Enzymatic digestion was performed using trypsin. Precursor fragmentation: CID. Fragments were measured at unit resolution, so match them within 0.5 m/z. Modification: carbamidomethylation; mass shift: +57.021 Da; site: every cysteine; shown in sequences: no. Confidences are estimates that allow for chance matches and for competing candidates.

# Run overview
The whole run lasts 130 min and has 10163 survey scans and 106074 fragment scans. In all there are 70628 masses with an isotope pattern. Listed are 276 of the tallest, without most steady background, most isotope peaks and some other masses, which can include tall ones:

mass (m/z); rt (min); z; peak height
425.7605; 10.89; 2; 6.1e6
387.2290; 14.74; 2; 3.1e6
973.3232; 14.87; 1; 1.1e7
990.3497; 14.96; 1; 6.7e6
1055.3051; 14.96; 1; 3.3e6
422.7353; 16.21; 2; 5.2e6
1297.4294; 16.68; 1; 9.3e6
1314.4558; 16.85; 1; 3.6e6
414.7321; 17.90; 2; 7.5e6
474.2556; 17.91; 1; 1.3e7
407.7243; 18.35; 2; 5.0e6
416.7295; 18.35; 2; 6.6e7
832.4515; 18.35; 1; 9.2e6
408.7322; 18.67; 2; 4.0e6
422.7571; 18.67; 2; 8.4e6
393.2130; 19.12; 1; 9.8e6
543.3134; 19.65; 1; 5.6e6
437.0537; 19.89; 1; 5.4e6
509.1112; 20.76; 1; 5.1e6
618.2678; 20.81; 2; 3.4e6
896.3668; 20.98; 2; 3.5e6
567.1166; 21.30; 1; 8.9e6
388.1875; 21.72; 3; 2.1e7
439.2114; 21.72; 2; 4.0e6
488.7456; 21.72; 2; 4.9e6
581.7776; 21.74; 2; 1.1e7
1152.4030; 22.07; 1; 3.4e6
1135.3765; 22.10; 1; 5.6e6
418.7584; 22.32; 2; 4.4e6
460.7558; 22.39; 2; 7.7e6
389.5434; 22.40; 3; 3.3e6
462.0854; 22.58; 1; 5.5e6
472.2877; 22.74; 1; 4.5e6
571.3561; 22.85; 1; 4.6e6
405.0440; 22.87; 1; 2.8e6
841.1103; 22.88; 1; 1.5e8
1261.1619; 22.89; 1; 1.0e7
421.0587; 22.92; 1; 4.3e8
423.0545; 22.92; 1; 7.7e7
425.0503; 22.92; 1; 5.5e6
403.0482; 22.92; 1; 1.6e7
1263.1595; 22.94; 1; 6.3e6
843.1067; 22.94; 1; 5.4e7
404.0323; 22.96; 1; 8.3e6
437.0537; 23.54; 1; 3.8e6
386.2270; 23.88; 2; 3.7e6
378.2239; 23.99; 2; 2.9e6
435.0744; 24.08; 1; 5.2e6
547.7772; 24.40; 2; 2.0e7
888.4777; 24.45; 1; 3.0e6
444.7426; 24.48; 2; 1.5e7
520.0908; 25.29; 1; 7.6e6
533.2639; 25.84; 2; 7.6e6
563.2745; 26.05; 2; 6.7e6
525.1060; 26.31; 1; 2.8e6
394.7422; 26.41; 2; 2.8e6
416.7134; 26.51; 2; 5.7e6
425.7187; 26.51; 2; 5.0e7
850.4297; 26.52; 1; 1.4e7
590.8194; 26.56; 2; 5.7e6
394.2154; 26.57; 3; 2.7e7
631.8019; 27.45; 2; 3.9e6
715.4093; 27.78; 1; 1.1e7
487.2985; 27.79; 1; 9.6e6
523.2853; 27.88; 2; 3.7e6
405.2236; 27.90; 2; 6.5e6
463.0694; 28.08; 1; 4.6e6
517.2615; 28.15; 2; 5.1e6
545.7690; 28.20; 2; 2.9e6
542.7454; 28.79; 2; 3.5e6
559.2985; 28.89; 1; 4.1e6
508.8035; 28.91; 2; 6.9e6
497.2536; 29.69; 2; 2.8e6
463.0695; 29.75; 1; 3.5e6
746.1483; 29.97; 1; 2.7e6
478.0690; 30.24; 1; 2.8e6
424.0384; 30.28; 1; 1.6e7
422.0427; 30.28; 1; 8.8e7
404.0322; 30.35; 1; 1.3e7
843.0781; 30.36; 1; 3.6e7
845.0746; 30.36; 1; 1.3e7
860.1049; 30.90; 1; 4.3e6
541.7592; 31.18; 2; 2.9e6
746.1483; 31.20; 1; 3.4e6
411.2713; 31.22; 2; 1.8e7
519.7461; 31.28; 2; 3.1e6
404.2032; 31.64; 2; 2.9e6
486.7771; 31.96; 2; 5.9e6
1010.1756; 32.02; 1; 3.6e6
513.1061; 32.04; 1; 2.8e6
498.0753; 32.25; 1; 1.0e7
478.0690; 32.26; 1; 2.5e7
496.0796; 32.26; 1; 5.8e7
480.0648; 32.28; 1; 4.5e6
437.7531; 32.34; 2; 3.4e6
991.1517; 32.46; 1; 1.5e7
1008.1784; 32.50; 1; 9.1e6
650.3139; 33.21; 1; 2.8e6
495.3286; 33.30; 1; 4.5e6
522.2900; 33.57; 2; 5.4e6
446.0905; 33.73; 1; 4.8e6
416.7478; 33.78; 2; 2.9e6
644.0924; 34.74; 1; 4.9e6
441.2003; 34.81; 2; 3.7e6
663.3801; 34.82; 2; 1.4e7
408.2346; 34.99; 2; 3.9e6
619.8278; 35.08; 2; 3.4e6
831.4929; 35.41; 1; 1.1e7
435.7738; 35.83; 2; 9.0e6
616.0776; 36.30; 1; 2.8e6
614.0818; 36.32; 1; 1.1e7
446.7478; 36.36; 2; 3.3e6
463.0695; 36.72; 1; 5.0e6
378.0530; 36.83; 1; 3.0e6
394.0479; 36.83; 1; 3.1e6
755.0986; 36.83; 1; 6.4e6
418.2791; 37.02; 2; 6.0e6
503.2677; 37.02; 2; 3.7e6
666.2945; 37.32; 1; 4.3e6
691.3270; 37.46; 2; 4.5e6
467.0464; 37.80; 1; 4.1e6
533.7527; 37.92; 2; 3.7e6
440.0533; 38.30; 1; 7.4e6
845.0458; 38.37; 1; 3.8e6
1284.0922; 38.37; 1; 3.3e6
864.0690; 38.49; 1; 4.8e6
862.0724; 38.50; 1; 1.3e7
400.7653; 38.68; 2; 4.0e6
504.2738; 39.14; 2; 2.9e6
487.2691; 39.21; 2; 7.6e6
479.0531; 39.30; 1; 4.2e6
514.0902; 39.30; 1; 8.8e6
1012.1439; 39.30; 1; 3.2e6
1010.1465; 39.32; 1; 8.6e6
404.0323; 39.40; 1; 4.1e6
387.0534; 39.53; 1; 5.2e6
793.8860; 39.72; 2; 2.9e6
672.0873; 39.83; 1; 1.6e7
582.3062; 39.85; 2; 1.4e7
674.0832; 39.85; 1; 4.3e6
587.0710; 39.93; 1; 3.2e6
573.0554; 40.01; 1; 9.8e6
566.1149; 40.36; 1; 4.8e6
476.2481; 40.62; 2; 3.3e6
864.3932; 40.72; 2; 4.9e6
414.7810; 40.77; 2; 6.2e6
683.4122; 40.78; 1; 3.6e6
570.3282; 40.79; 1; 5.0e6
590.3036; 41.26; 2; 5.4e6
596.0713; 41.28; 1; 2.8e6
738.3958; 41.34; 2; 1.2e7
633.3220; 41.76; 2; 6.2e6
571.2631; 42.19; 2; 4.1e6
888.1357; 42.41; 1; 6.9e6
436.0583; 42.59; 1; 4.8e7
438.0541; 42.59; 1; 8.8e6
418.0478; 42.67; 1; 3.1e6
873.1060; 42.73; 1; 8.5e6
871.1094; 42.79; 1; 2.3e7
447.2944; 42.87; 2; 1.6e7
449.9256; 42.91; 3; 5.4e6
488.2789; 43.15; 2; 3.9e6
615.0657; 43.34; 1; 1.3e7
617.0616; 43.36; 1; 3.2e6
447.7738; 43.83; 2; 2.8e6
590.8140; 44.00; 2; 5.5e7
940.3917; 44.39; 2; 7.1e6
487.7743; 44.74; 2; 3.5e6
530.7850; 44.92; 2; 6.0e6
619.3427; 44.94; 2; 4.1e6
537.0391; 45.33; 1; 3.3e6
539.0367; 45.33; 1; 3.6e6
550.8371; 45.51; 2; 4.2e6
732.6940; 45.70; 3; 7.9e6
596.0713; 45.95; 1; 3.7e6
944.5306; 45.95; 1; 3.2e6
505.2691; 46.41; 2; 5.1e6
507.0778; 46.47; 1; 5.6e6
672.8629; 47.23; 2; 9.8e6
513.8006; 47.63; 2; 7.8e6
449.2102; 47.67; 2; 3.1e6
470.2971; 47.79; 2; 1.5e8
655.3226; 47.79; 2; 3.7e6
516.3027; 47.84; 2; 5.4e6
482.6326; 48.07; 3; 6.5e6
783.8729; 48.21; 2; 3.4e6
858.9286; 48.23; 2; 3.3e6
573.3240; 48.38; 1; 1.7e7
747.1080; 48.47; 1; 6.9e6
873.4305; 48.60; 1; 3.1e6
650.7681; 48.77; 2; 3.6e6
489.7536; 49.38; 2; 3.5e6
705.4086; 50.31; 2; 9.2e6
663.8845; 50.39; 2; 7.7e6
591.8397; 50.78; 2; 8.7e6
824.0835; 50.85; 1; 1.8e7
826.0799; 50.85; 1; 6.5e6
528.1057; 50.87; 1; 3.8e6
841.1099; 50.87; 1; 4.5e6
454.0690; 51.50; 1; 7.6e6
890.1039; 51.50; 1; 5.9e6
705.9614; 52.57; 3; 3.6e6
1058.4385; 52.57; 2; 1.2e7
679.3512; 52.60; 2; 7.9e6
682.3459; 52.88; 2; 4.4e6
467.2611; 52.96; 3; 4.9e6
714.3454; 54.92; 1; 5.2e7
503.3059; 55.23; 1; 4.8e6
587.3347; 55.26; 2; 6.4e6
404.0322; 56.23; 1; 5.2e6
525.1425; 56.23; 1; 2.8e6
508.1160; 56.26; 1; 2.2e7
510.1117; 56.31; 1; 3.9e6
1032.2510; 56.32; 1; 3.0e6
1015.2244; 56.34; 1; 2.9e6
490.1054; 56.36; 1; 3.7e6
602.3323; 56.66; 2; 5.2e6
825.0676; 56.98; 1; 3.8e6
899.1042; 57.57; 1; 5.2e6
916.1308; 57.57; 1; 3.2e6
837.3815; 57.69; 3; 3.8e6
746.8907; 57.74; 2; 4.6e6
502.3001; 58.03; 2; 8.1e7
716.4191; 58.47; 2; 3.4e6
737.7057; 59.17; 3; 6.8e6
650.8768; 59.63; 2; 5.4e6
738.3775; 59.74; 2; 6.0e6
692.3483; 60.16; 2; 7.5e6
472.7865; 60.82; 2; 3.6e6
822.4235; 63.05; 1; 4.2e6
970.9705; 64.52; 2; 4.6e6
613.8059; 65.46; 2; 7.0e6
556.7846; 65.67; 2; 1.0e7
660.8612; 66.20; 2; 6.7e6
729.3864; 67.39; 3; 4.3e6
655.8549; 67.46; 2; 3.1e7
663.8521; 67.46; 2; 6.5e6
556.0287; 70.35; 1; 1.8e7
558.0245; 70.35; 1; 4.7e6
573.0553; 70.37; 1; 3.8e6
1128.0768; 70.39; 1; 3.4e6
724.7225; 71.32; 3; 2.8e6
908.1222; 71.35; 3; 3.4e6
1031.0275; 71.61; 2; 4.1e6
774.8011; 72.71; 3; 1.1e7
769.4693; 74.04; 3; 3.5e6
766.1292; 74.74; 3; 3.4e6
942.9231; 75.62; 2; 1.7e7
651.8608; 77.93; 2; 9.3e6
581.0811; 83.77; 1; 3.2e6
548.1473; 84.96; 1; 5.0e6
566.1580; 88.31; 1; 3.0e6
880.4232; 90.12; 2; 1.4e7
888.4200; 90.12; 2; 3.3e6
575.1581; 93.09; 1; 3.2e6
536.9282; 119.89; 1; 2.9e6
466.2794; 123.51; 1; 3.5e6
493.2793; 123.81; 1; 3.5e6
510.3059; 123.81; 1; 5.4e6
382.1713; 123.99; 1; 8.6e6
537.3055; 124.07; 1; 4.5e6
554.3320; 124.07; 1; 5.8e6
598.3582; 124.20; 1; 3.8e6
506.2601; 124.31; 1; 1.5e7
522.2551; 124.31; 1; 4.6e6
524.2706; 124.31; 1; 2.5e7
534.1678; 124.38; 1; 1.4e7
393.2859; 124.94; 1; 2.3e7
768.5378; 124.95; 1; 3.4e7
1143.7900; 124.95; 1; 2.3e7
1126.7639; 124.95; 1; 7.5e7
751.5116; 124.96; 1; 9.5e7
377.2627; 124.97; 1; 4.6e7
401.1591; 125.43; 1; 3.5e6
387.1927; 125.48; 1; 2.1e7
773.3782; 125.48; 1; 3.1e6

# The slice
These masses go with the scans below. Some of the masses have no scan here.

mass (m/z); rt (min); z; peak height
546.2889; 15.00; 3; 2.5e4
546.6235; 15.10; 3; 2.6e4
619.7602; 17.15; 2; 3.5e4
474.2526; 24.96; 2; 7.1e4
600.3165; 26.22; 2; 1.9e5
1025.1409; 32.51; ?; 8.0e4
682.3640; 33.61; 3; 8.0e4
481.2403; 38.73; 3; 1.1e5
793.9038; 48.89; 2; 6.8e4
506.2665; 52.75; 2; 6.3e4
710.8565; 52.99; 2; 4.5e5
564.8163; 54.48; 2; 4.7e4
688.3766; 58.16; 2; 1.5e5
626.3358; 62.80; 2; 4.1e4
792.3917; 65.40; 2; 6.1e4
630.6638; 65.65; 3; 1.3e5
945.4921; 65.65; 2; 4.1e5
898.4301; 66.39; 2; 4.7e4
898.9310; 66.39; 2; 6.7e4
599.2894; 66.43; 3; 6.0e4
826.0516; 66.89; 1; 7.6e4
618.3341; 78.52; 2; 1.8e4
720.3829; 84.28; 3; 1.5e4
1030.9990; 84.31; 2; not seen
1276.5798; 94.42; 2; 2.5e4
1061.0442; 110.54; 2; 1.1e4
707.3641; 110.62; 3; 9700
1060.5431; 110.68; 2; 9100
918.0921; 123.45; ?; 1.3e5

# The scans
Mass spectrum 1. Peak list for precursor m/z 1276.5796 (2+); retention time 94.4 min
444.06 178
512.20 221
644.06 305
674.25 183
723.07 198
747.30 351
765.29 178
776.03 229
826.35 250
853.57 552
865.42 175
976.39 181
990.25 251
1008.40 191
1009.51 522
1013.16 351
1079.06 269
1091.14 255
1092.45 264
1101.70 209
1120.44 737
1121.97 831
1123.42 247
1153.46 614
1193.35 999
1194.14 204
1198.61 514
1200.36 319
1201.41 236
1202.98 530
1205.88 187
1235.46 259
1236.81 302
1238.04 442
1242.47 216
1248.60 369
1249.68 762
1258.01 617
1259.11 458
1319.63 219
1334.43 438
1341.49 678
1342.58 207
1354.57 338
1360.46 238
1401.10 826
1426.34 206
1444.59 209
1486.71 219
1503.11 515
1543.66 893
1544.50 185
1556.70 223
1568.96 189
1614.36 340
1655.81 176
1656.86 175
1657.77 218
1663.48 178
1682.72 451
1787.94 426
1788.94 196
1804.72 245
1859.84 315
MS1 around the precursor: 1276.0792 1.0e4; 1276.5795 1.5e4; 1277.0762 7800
Best match: DSQNTFAMLTTFNEVDMTNLMK isolated at M+1
Est. probability: 60%
Alternatives: something else (40%)
Identified fragments: 1543.66 y13, 1341.49 y11, 1787.94 y15, 747.30 b7-17, 1092.45 b10-17, 990.25 b9-18, 1342.58 y11 iso1, 1788.94 y15 iso1, 1008.40 b9, 1544.50 y13 iso1

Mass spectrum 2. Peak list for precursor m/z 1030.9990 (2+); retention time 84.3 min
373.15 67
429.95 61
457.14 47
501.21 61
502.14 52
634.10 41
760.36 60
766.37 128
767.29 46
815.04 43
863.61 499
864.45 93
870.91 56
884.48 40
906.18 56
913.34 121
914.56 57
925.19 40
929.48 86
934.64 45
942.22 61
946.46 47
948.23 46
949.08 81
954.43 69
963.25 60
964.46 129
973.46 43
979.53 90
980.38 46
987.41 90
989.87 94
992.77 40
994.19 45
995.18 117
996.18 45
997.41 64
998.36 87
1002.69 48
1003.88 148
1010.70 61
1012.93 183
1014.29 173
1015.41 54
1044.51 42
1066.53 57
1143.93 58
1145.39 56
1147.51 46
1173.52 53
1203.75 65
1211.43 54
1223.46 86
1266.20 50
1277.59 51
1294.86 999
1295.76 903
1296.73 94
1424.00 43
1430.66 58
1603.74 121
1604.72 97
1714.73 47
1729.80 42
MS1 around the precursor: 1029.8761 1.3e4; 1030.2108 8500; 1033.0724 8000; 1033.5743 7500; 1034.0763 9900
Best match: GIQASPTDYLTFFCLGNR isolated at M+1
Est. probability: 80%
Alternatives: something else (20%)
Identified fragments: 1294.86 b12, 1295.76 b12 iso1, 1014.29 y8, 766.37 y6, 913.34 y7, 1603.74 y13, 1604.72 y13 iso1, 997.41 y8-17, 1015.41 y8 iso1, 1277.59 b12-17, 457.14 b5, 1714.73 b15, 1147.51 b11, 767.29 y6 iso1

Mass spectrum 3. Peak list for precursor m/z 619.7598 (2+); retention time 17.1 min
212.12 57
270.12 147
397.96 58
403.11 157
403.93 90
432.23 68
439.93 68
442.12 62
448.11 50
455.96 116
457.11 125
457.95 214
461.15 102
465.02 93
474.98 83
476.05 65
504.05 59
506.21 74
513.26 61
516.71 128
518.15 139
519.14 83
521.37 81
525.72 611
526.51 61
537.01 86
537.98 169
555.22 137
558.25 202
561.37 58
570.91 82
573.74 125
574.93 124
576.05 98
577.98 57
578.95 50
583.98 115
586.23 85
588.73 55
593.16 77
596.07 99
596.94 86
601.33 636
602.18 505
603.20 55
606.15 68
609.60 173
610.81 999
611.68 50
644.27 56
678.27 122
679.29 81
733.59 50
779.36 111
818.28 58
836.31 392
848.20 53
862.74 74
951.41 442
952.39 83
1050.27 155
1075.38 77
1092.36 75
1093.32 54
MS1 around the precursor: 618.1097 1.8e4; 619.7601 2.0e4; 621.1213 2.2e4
Best match: STVDGTCGGPCK
Est. probability: 99%
Alternatives: -
Identified fragments: 610.81 parent-18^2+, 525.72 y10^2+, 951.41 y9, 836.31 y8, 403.11 b4, 1050.27 y10, 270.12 b3-18, 518.15 y5, 516.71 y10-18^2+, 678.27 y6, 779.36 y7, 461.15 y4, 952.39 y9 iso1, 1075.38 b11-17, 1092.36 b11, 432.23 a5, 442.12 b5-18, 1093.32 b11 iso1

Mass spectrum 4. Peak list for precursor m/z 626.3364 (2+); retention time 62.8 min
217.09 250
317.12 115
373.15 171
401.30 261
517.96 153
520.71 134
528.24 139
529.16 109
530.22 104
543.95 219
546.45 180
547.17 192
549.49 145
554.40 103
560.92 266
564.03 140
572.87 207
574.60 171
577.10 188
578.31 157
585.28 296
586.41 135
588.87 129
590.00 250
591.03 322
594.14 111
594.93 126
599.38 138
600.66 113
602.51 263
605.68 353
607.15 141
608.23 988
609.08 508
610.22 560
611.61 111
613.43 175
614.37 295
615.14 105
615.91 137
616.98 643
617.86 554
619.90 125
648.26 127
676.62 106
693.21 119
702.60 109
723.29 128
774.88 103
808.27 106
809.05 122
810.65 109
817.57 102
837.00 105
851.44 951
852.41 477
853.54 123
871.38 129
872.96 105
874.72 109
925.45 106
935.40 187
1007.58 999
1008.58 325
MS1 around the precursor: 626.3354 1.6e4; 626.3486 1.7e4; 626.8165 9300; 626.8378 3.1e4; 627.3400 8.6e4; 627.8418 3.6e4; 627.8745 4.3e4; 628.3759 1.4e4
Best match: MLGVYDEILAK
Est. probability: 50%
Alternatives: MIGVYDEILAK (50%)
Identified fragments (first sequence): 1007.58 y9, 851.44 y7, 616.98 parent-18^2+, 852.41 y7 iso1, 1008.58 y9 iso1, 560.92 y10^2+, 401.30 b4, 217.09 a2, 373.15 a4, 808.27 b7

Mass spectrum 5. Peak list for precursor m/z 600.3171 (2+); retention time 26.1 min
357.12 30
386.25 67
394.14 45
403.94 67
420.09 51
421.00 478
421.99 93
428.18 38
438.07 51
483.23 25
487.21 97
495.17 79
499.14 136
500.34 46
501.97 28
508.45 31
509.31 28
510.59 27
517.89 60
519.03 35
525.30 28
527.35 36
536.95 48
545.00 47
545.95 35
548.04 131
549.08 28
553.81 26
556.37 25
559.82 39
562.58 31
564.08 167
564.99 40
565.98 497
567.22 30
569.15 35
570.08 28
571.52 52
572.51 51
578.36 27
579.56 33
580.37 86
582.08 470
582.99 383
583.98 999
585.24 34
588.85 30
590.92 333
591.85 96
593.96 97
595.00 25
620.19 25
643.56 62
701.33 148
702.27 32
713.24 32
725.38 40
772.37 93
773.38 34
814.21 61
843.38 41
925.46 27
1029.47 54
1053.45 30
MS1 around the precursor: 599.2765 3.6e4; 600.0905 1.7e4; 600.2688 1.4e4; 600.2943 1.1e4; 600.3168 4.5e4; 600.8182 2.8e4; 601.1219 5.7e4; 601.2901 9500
Best match: no confident match

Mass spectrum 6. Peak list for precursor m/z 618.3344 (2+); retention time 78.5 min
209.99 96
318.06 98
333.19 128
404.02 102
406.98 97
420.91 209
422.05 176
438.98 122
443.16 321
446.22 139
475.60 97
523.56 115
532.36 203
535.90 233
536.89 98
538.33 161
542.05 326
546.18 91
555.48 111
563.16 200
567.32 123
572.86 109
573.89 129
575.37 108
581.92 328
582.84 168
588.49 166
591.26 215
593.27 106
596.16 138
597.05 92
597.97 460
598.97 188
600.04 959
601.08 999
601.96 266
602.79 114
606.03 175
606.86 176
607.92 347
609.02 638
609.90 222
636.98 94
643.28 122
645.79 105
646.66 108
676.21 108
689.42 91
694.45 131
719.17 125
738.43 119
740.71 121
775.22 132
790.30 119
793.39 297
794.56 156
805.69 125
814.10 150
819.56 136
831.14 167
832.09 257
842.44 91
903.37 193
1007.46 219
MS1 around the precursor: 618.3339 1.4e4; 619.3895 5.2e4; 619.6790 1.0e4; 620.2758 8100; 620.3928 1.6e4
Best match: DLDVVTFLASR
Est. probability: 99%
Alternatives: -
Identified fragments: 609.02 parent-18^2+, 443.16 b4, 793.39 y7, 1007.46 y9, 903.37 b8, 794.56 y7 iso1, 446.22 y4, 694.45 y6, 333.19 y3, 643.28 b6, 790.30 b7, 593.27 y5

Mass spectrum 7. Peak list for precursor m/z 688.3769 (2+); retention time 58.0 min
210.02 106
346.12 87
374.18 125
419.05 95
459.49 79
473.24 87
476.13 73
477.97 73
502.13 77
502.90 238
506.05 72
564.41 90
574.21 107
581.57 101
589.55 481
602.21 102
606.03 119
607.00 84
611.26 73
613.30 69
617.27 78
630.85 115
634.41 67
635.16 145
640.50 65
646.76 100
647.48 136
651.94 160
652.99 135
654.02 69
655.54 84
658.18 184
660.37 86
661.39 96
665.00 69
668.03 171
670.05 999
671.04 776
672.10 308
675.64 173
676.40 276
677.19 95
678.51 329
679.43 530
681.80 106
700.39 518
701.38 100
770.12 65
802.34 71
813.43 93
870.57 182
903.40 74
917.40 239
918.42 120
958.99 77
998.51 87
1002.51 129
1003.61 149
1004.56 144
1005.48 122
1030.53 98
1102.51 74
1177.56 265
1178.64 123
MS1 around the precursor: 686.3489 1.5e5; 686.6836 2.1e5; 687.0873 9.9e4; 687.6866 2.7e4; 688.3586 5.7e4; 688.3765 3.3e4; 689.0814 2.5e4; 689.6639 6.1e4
Best match: VVFLDDDVVVQK
Est. probability: 99%
Alternatives: -
Identified fragments: 679.43 parent-18^2+, 589.55 y10^2+, 1177.56 y10, 917.40 y8, 1002.51 b9, 374.18 y3, 1178.64 y10 iso1, 918.42 y8 iso1, 574.21 b5, 1030.53 y9, 346.12 b3, 473.24 y4, 903.40 b8, 802.34 y7

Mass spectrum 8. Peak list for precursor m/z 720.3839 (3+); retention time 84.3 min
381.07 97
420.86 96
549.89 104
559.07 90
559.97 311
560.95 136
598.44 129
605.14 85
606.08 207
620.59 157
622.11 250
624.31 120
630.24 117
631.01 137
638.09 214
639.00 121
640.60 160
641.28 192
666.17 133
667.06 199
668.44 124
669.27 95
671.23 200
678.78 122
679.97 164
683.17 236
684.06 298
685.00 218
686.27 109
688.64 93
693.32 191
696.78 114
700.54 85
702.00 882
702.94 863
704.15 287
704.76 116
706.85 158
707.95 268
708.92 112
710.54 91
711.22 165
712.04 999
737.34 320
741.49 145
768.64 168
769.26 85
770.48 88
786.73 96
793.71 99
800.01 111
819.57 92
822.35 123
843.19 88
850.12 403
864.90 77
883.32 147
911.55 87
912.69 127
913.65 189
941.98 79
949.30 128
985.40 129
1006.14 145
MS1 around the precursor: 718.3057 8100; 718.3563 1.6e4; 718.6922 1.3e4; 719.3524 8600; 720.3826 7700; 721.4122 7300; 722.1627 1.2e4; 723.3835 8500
Best match: SYPIYIGPGLLDEPDLLQR
Est. probability: 90%
Alternatives: -
Identified fragments: 712.04 y13^2+, 850.12 y15^2+, 737.34 b6, 768.64 y14^2+, 741.49 y6, 985.40 y8, 624.31 b5, 549.89 y9^2+

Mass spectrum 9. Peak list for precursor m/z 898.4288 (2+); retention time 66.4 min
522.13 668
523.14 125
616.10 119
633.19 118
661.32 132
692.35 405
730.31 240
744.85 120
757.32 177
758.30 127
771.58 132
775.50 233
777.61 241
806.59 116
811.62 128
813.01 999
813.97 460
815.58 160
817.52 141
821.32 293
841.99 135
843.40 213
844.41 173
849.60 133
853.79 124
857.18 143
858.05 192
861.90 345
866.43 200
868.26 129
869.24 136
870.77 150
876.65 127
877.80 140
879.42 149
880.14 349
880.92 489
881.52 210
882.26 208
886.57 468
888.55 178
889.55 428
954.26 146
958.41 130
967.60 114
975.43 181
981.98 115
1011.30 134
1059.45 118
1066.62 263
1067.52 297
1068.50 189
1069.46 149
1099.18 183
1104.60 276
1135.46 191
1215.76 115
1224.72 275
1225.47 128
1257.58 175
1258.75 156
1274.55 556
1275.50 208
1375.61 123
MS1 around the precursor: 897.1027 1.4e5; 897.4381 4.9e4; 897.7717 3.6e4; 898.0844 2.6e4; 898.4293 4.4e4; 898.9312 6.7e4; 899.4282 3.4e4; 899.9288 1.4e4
Best match: ALEEAFNSLEGITCNK
Est. probability: 99%
Alternatives: -
Identified fragments: 522.13 y4, 1274.55 b12, 889.55 parent-18^2+, 692.35 y6, 821.32 y7, 1104.60 b10, 1275.50 b12 iso1, 1135.46 y10, 975.43 b9, 757.32 b7-18, 1257.58 b12-17, 1258.75 b12-17 iso1, 661.32 b6, 958.41 b9-17, 523.14 y4 iso1, 1375.61 b13, 806.59 y14^2+

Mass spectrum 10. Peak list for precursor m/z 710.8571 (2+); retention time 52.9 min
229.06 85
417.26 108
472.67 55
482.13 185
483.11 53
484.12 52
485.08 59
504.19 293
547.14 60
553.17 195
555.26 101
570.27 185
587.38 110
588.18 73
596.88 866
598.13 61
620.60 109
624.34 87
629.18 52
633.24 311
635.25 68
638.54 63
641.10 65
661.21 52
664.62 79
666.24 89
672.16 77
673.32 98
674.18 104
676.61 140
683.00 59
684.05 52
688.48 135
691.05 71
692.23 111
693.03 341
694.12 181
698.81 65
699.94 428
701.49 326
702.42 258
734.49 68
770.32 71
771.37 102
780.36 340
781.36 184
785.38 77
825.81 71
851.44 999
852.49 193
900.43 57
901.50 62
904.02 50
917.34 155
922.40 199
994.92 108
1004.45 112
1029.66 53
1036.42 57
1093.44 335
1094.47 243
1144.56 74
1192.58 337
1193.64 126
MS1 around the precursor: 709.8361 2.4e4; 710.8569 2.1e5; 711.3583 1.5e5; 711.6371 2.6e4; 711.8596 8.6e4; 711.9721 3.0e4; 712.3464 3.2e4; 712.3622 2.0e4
Best match: VEVGNAAFESLER
Est. probability: 99%
Alternatives: -
Identified fragments: 851.44 y7, 596.88 y11^2+, 780.36 y6, 1192.58 y11, 1093.44 y10, 701.49 parent-18^2+, 633.24 y5, 504.19 y4, 1094.47 y10 iso1, 922.40 y8, 553.17 b6-17, 852.49 y7 iso1, 570.27 b6, 482.13 b5-17, 781.36 y6 iso1, 917.34 b9, 1193.64 y11 iso1, 1004.45 b10, 417.26 y3, 771.37 b8-17, 624.34 b7-17, 229.06 b2, 770.32 b8-18, 547.14 y10^2+, 1036.42 y9, 900.43 b9-17, 483.11 b5-17 iso1, 661.21 y12^2+

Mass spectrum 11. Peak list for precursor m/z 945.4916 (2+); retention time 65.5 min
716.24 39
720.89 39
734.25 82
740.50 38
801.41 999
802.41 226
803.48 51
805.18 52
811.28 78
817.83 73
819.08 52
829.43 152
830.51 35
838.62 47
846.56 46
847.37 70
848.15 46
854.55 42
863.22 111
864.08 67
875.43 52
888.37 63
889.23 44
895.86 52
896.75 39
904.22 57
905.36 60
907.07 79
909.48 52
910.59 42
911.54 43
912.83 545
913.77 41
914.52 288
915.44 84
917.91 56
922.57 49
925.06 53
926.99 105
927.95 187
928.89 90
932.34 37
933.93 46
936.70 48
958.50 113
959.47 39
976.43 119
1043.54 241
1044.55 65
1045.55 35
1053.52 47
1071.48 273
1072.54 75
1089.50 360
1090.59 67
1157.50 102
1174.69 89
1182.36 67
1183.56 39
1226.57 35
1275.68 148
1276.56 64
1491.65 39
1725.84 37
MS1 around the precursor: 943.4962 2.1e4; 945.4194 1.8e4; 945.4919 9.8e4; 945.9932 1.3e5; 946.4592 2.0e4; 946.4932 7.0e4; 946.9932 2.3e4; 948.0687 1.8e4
Best match: TILASETMEIPEEVTVK
Est. probability: 90%
Alternatives: -
Identified fragments: 801.41 y7, 1089.50 b10, 914.52 y8, 1071.48 b10-18, 1043.54 y9, 802.41 y7 iso1, 829.43 b8-18, 1275.68 y11, 976.43 b9, 958.50 b9-18, 1157.50 y10-17, 1174.69 y10, 915.44 y8 iso1, 1072.54 b10-18 iso1, 847.37 b8, 1090.59 b10 iso1, 1044.55 y9 iso1, 1276.56 y11 iso1, 1491.65 y13, 716.24 b7, 959.47 b9-18 iso1, 1725.84 b16-18, 830.51 b8-18 iso1

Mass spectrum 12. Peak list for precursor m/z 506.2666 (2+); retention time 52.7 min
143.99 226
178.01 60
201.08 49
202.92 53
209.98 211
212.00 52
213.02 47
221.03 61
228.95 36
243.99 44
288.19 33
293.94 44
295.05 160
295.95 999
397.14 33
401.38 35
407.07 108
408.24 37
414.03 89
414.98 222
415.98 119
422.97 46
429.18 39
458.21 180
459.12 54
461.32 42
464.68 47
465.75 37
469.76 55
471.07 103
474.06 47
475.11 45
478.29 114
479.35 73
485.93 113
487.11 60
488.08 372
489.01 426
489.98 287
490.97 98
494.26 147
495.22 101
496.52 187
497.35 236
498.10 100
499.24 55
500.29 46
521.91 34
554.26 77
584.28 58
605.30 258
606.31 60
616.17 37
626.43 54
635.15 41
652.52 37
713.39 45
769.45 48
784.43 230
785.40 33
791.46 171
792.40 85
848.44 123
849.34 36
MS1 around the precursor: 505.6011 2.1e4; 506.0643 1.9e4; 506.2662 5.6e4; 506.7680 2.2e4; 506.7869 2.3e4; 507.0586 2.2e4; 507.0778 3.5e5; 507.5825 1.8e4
Best match: YGGEFGLLR
Est. probability: 99%
Alternatives: -
Identified fragments: 605.30 y5, 497.35 parent-18^2+, 458.21 y4, 791.46 y7, 848.44 y8, 407.07 b4, 792.40 y7 iso1, 554.26 b5, 221.03 b2, 606.31 y5 iso1, 459.12 y4 iso1, 202.92 b2-18, 408.24 b4 iso1, 849.34 y8 iso1, 288.19 y2

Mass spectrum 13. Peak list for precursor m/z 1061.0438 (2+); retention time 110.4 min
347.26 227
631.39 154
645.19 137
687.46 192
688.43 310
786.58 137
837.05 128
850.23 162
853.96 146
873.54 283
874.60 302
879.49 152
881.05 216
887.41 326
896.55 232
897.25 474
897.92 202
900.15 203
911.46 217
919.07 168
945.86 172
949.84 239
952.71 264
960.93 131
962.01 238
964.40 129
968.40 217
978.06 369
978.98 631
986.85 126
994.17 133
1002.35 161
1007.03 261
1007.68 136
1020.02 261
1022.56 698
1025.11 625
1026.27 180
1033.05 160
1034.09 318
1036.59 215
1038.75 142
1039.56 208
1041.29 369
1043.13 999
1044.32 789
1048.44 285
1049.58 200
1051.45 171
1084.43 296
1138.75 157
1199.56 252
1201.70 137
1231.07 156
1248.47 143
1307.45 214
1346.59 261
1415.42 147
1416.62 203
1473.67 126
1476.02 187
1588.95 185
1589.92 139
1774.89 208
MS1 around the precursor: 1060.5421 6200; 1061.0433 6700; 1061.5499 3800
Best match: DTDSLLEFYYSVGGLLSLK isolated at M+1
Est. probability: 99%
Alternatives: -
Identified fragments: 1084.43 b9, 873.54 y9, 952.71 y17^2+, 1346.59 y12, 1199.56 y11, 347.26 y3, 1036.59 y10, 687.46 y7, 1588.95 y14, 1051.45 parent-18^2+, 1589.92 y14 iso1, 786.58 y8, 645.19 b6

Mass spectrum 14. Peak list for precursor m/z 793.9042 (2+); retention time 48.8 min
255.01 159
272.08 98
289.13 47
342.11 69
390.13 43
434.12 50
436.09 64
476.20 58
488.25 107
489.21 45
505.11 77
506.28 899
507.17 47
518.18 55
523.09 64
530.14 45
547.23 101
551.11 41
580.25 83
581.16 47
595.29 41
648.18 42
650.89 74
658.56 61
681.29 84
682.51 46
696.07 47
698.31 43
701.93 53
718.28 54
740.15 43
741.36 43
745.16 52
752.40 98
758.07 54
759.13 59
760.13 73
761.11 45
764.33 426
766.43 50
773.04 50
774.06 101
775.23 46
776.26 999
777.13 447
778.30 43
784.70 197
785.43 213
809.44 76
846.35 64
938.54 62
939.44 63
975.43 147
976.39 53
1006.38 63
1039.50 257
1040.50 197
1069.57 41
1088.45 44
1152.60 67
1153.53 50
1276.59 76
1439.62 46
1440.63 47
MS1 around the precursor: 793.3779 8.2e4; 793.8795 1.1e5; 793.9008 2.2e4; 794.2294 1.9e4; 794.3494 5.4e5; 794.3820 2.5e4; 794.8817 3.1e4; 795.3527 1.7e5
Best match: ALEANLEQTVQDGAK
Est. probability: 90%
Alternatives: -
Identified fragments: 784.70 parent-18^2+, 975.43 y9, 488.25 y9^2+, 846.35 y8, 518.18 y5, 718.28 y7, 701.93 y13^2+, 976.39 y9 iso1, 1440.63 b14, 1088.45 y10, 390.13 y4, 741.36 b7, 1069.57 b10, 595.29 b6-17

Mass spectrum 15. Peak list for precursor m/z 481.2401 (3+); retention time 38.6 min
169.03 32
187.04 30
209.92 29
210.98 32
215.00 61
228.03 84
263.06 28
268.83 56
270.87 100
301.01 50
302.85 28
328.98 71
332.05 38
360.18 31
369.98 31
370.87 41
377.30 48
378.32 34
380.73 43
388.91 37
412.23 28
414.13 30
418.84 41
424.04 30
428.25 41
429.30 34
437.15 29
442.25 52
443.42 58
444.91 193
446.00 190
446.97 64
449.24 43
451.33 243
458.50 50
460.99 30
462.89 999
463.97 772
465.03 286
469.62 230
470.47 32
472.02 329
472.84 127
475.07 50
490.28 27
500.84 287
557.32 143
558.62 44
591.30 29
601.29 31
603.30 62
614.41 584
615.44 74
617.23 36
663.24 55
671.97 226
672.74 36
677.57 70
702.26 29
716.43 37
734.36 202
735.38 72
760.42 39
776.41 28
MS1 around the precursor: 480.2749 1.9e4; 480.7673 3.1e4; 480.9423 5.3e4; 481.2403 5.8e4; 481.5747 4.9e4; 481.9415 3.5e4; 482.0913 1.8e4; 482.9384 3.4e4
Best match: VDNLVFHPTEDR
Est. probability: 98%
Alternatives: -
Identified fragments: 614.41 y10^2+, 500.84 y8^2+, 451.33 y7^2+, 671.97 y11^2+, 557.32 y9^2+, 215.00 b2, 617.23 y5

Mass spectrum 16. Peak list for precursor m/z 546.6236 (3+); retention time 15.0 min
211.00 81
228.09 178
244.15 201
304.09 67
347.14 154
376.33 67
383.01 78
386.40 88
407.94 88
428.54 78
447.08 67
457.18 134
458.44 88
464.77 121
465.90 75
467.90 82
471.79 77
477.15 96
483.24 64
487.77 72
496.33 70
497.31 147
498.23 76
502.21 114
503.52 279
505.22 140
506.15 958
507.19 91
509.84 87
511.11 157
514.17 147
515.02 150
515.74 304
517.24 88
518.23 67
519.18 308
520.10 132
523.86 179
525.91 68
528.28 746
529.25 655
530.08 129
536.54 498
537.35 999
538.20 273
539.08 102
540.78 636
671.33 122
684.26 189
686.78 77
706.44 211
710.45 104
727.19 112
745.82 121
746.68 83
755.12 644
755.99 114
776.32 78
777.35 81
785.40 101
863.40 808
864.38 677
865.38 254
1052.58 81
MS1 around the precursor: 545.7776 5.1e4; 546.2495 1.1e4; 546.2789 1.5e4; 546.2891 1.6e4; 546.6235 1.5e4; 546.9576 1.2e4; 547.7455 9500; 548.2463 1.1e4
Best match: KPAEEEPAAEKAPAAK isolated at M+1
Est. probability: 99%
Alternatives: -
Identified fragments: 537.35 b5-18, 755.12 y15^2+, 538.20 b5-18 iso1, 706.44 y14^2+, 684.26 b6, 457.18 y5, 671.33 y13^2+, 745.82 b15^2+ or y15-18^2+, 710.45 b14^2+, 785.40 y8, 477.15 y10^2+, 386.40 y4, 1052.58 b10

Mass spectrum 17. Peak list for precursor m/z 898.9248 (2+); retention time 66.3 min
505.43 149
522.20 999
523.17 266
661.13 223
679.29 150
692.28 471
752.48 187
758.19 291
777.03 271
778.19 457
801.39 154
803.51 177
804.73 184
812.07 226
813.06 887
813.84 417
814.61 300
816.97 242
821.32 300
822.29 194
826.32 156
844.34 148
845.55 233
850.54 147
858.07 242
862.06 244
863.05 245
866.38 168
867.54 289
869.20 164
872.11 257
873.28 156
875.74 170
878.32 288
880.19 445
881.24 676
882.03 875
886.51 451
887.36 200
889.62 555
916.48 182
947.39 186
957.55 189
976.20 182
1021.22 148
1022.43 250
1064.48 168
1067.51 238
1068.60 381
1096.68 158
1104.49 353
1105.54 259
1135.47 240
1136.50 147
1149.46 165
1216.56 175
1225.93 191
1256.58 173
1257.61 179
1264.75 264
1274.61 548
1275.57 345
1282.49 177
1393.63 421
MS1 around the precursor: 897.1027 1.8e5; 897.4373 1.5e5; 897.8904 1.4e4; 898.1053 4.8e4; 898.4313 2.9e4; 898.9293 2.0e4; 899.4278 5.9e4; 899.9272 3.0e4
Best match: ALEEAFNSLEGITCNK isolated at M+1
Est. probability: 35%
Alternatives: something else (65%)
Identified fragments: 522.20 y4, 889.62 parent-18^2+, 1274.61 b12, 692.28 y6, 1104.49 b10, 1275.57 b12 iso1, 821.32 y7, 523.17 y4 iso1, 1105.54 b10 iso1, 863.05 y15^2+, 1135.47 y10, 822.29 y7 iso1, 916.48 y8-18, 1257.61 b12-17, 1282.49 y11, 1256.58 b12-18, 844.34 b8-18, 1136.50 y10 iso1

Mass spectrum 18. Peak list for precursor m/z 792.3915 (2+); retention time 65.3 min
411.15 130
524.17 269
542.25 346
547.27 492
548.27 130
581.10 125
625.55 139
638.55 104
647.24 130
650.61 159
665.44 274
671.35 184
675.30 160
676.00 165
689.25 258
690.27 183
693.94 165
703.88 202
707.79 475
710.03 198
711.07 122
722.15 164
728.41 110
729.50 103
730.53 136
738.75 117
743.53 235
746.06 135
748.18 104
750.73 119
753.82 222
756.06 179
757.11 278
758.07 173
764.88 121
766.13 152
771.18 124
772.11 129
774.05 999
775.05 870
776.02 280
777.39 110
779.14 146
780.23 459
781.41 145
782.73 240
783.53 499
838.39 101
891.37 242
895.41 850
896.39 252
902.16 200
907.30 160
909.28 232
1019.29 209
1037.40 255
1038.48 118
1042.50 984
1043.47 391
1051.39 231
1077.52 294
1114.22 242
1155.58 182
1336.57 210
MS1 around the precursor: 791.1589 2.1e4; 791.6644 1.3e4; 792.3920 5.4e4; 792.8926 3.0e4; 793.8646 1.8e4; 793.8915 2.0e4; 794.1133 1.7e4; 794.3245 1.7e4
Best match: EGELLFGYQPMATK
Est. probability: 99%
Alternatives: -
Identified fragments: 1042.50 y9, 895.41 y8, 783.53 parent-18^2+, 547.27 y5, 1043.47 y9 iso1, 542.25 b5, 524.17 b5-18, 689.25 b6, 1037.40 b9, 896.39 y8 iso1, 891.37 b8-18, 1336.57 b12, 671.35 b6-18, 1155.58 y10, 675.30 y6, 548.27 y5 iso1, 411.15 b4-18, 1038.48 b9 iso1, 838.39 y7

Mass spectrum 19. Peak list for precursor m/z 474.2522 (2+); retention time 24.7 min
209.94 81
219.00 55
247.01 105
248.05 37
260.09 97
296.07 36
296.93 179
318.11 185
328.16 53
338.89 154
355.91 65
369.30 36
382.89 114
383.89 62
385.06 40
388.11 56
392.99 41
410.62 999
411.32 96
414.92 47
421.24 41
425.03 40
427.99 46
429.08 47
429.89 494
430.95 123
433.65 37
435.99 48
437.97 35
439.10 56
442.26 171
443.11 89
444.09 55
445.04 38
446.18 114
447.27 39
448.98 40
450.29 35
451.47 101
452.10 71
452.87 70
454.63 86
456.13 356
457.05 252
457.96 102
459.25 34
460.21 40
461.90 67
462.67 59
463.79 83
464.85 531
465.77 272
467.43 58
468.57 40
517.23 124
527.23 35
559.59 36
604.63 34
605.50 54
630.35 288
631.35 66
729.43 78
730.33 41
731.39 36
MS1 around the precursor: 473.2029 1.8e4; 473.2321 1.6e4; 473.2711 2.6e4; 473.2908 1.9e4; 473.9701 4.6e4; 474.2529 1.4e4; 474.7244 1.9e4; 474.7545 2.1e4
Best match: M[Oxidation]AVLAEAAR
Est. probability: 98%
Alternatives: -
Identified fragments: 464.85 parent-18^2+, 630.35 y6, 318.11 b3, 517.23 y5, 446.18 y4, 729.43 y7, 219.00 b2, 730.33 y7 iso1, 447.27 y4 iso1

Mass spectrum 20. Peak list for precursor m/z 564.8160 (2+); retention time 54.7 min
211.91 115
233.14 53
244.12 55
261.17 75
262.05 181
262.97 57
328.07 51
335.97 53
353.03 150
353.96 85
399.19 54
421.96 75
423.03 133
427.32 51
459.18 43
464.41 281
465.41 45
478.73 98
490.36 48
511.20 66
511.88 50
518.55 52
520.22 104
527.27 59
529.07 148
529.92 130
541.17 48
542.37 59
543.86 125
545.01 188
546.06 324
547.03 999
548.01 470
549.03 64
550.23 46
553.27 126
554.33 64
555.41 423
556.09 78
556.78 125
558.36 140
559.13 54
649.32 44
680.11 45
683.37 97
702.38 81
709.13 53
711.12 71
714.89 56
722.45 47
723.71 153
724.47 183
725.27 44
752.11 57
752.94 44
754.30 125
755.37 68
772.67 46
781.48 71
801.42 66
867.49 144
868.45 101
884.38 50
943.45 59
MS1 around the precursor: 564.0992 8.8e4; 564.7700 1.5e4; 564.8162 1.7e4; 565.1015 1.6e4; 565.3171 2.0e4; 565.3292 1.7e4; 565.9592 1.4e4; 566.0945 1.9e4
Best match: NAAAVVLDDLK
Est. probability: 70%
Alternatives: something else (30%)
Identified fragments: 555.41 parent-18^2+, 754.30 b8, 702.38 y6, 755.37 b8 iso1, 801.42 y7, 943.45 y9, 427.32 b5, 328.07 b4, 490.36 y4

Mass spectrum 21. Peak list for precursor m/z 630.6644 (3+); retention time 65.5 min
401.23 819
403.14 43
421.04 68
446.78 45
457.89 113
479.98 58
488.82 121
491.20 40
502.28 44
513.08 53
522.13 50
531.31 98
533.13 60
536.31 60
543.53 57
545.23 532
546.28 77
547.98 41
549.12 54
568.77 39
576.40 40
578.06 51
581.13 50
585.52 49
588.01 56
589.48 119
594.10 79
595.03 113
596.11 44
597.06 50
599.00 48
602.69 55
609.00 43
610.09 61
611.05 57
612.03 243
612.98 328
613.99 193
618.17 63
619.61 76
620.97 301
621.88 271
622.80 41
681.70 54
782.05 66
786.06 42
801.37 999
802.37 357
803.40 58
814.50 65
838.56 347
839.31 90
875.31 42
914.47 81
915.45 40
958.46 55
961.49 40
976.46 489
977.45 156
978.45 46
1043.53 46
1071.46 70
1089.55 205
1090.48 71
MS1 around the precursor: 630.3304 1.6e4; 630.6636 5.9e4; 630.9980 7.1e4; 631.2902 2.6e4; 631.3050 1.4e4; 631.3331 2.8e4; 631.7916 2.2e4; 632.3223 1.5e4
Same neutral mass as scan 11, at another charge and at about the same time. Recurring here: that scan's b9, b10, y7, y8 and y9.
Best match: TILASETMEIPEEVTVK
Est. probability: 90%
Alternatives: -
Identified fragments: 801.37 y7, 401.23 y7^2+, 545.23 b10^2+, 976.46 b9, 802.37 y7 iso1, 838.56 y15^2+, 1089.55 b10, 977.45 b9 iso1, 488.82 b9^2+, 457.89 y8^2+, 914.47 y8, 1090.48 b10 iso1, 782.05 y14^2+, 1043.53 y9, 915.45 y8 iso1

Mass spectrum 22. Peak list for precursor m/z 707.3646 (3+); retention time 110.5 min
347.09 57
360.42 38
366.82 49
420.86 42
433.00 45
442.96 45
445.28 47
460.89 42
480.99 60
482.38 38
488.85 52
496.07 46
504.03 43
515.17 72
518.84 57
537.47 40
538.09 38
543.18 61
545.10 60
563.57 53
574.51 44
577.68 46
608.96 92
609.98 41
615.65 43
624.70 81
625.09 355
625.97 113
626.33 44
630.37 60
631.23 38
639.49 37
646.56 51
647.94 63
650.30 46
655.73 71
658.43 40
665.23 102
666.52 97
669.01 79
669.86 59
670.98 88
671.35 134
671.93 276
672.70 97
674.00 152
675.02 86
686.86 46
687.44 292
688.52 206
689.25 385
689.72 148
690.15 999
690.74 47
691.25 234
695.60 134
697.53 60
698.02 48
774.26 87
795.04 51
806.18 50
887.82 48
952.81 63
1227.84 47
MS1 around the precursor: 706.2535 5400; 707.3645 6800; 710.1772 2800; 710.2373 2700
Best match: DTDSLLEFYYSVGGLLSLK
Est. probability: 90%
Alternatives: -
Identified fragments: 687.44 y7, 674.00 y12^2+, 774.26 b7 or b14^2+, 624.70 b10^2+, 630.37 y6, 347.09 y3, 518.84 y10^2+, 795.04 y14^2+

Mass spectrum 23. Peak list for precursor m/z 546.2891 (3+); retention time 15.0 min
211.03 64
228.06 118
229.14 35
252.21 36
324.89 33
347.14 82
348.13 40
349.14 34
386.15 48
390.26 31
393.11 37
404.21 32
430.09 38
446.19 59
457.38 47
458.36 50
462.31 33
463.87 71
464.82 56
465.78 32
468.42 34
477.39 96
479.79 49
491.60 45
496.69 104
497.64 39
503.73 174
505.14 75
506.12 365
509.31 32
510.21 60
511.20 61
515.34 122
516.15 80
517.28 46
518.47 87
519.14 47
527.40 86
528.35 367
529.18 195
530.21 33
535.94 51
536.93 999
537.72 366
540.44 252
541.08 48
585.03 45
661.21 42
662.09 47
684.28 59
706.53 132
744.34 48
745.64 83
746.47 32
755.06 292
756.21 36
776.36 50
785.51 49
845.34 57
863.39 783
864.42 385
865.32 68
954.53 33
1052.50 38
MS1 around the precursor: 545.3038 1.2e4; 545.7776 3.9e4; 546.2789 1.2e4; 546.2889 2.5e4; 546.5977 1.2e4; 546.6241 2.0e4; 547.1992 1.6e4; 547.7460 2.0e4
Best match: KPAEEEPAAEKAPAAK
Est. probability: 99%
Alternatives: -
Identified fragments: 755.06 y15^2+, 540.44 parent-18^3+, 503.73 y15^3+, 706.53 y14^2+, 477.39 y10^2+, 745.64 b15^2+ or y15-18^2+, 684.28 b6, 785.51 y8, 386.15 y4, 457.38 y5, 1052.50 b10, 462.31 b9^2+

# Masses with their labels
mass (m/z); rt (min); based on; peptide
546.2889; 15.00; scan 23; KPAEEEPAAEKAPAAK
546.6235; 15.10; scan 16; KPAEEEPAAEKAPAAK isolated at M+1
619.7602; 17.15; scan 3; STVDGTCGGPCK
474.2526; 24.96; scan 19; M[Oxidation]AVLAEAAR
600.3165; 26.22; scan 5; no label
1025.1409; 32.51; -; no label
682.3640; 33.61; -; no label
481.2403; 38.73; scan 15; VDNLVFHPTEDR
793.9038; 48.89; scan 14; ALEANLEQTVQDGAK
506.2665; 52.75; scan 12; YGGEFGLLR
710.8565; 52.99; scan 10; VEVGNAAFESLER
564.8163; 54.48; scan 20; NAAAVVLDDLK (uncertain)
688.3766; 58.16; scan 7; VVFLDDDVVVQK
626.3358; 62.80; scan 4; MLGVYDEILAK (I or L uncertain)
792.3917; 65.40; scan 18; EGELLFGYQPMATK
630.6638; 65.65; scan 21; TILASETMEIPEEVTVK
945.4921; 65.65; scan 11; TILASETMEIPEEVTVK
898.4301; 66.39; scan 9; ALEEAFNSLEGITCNK
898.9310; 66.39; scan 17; ALEEAFNSLEGITCNK isolated at M+1 (only a guess)
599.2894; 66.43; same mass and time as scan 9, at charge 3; ALEEAFNSLEGITCNK
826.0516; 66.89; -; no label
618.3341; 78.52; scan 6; DLDVVTFLASR
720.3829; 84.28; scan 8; SYPIYIGPGLLDEPDLLQR
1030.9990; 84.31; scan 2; GIQASPTDYLTFFCLGNR isolated at M+1 (uncertain)
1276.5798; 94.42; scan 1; DSQNTFAMLTTFNEVDMTNLMK isolated at M+1 (uncertain)
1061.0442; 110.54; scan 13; DTDSLLEFYYSVGGLLSLK isolated at M+1
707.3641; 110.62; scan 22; DTDSLLEFYYSVGGLLSLK
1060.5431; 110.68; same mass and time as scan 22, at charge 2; DTDSLLEFYYSVGGLLSLK
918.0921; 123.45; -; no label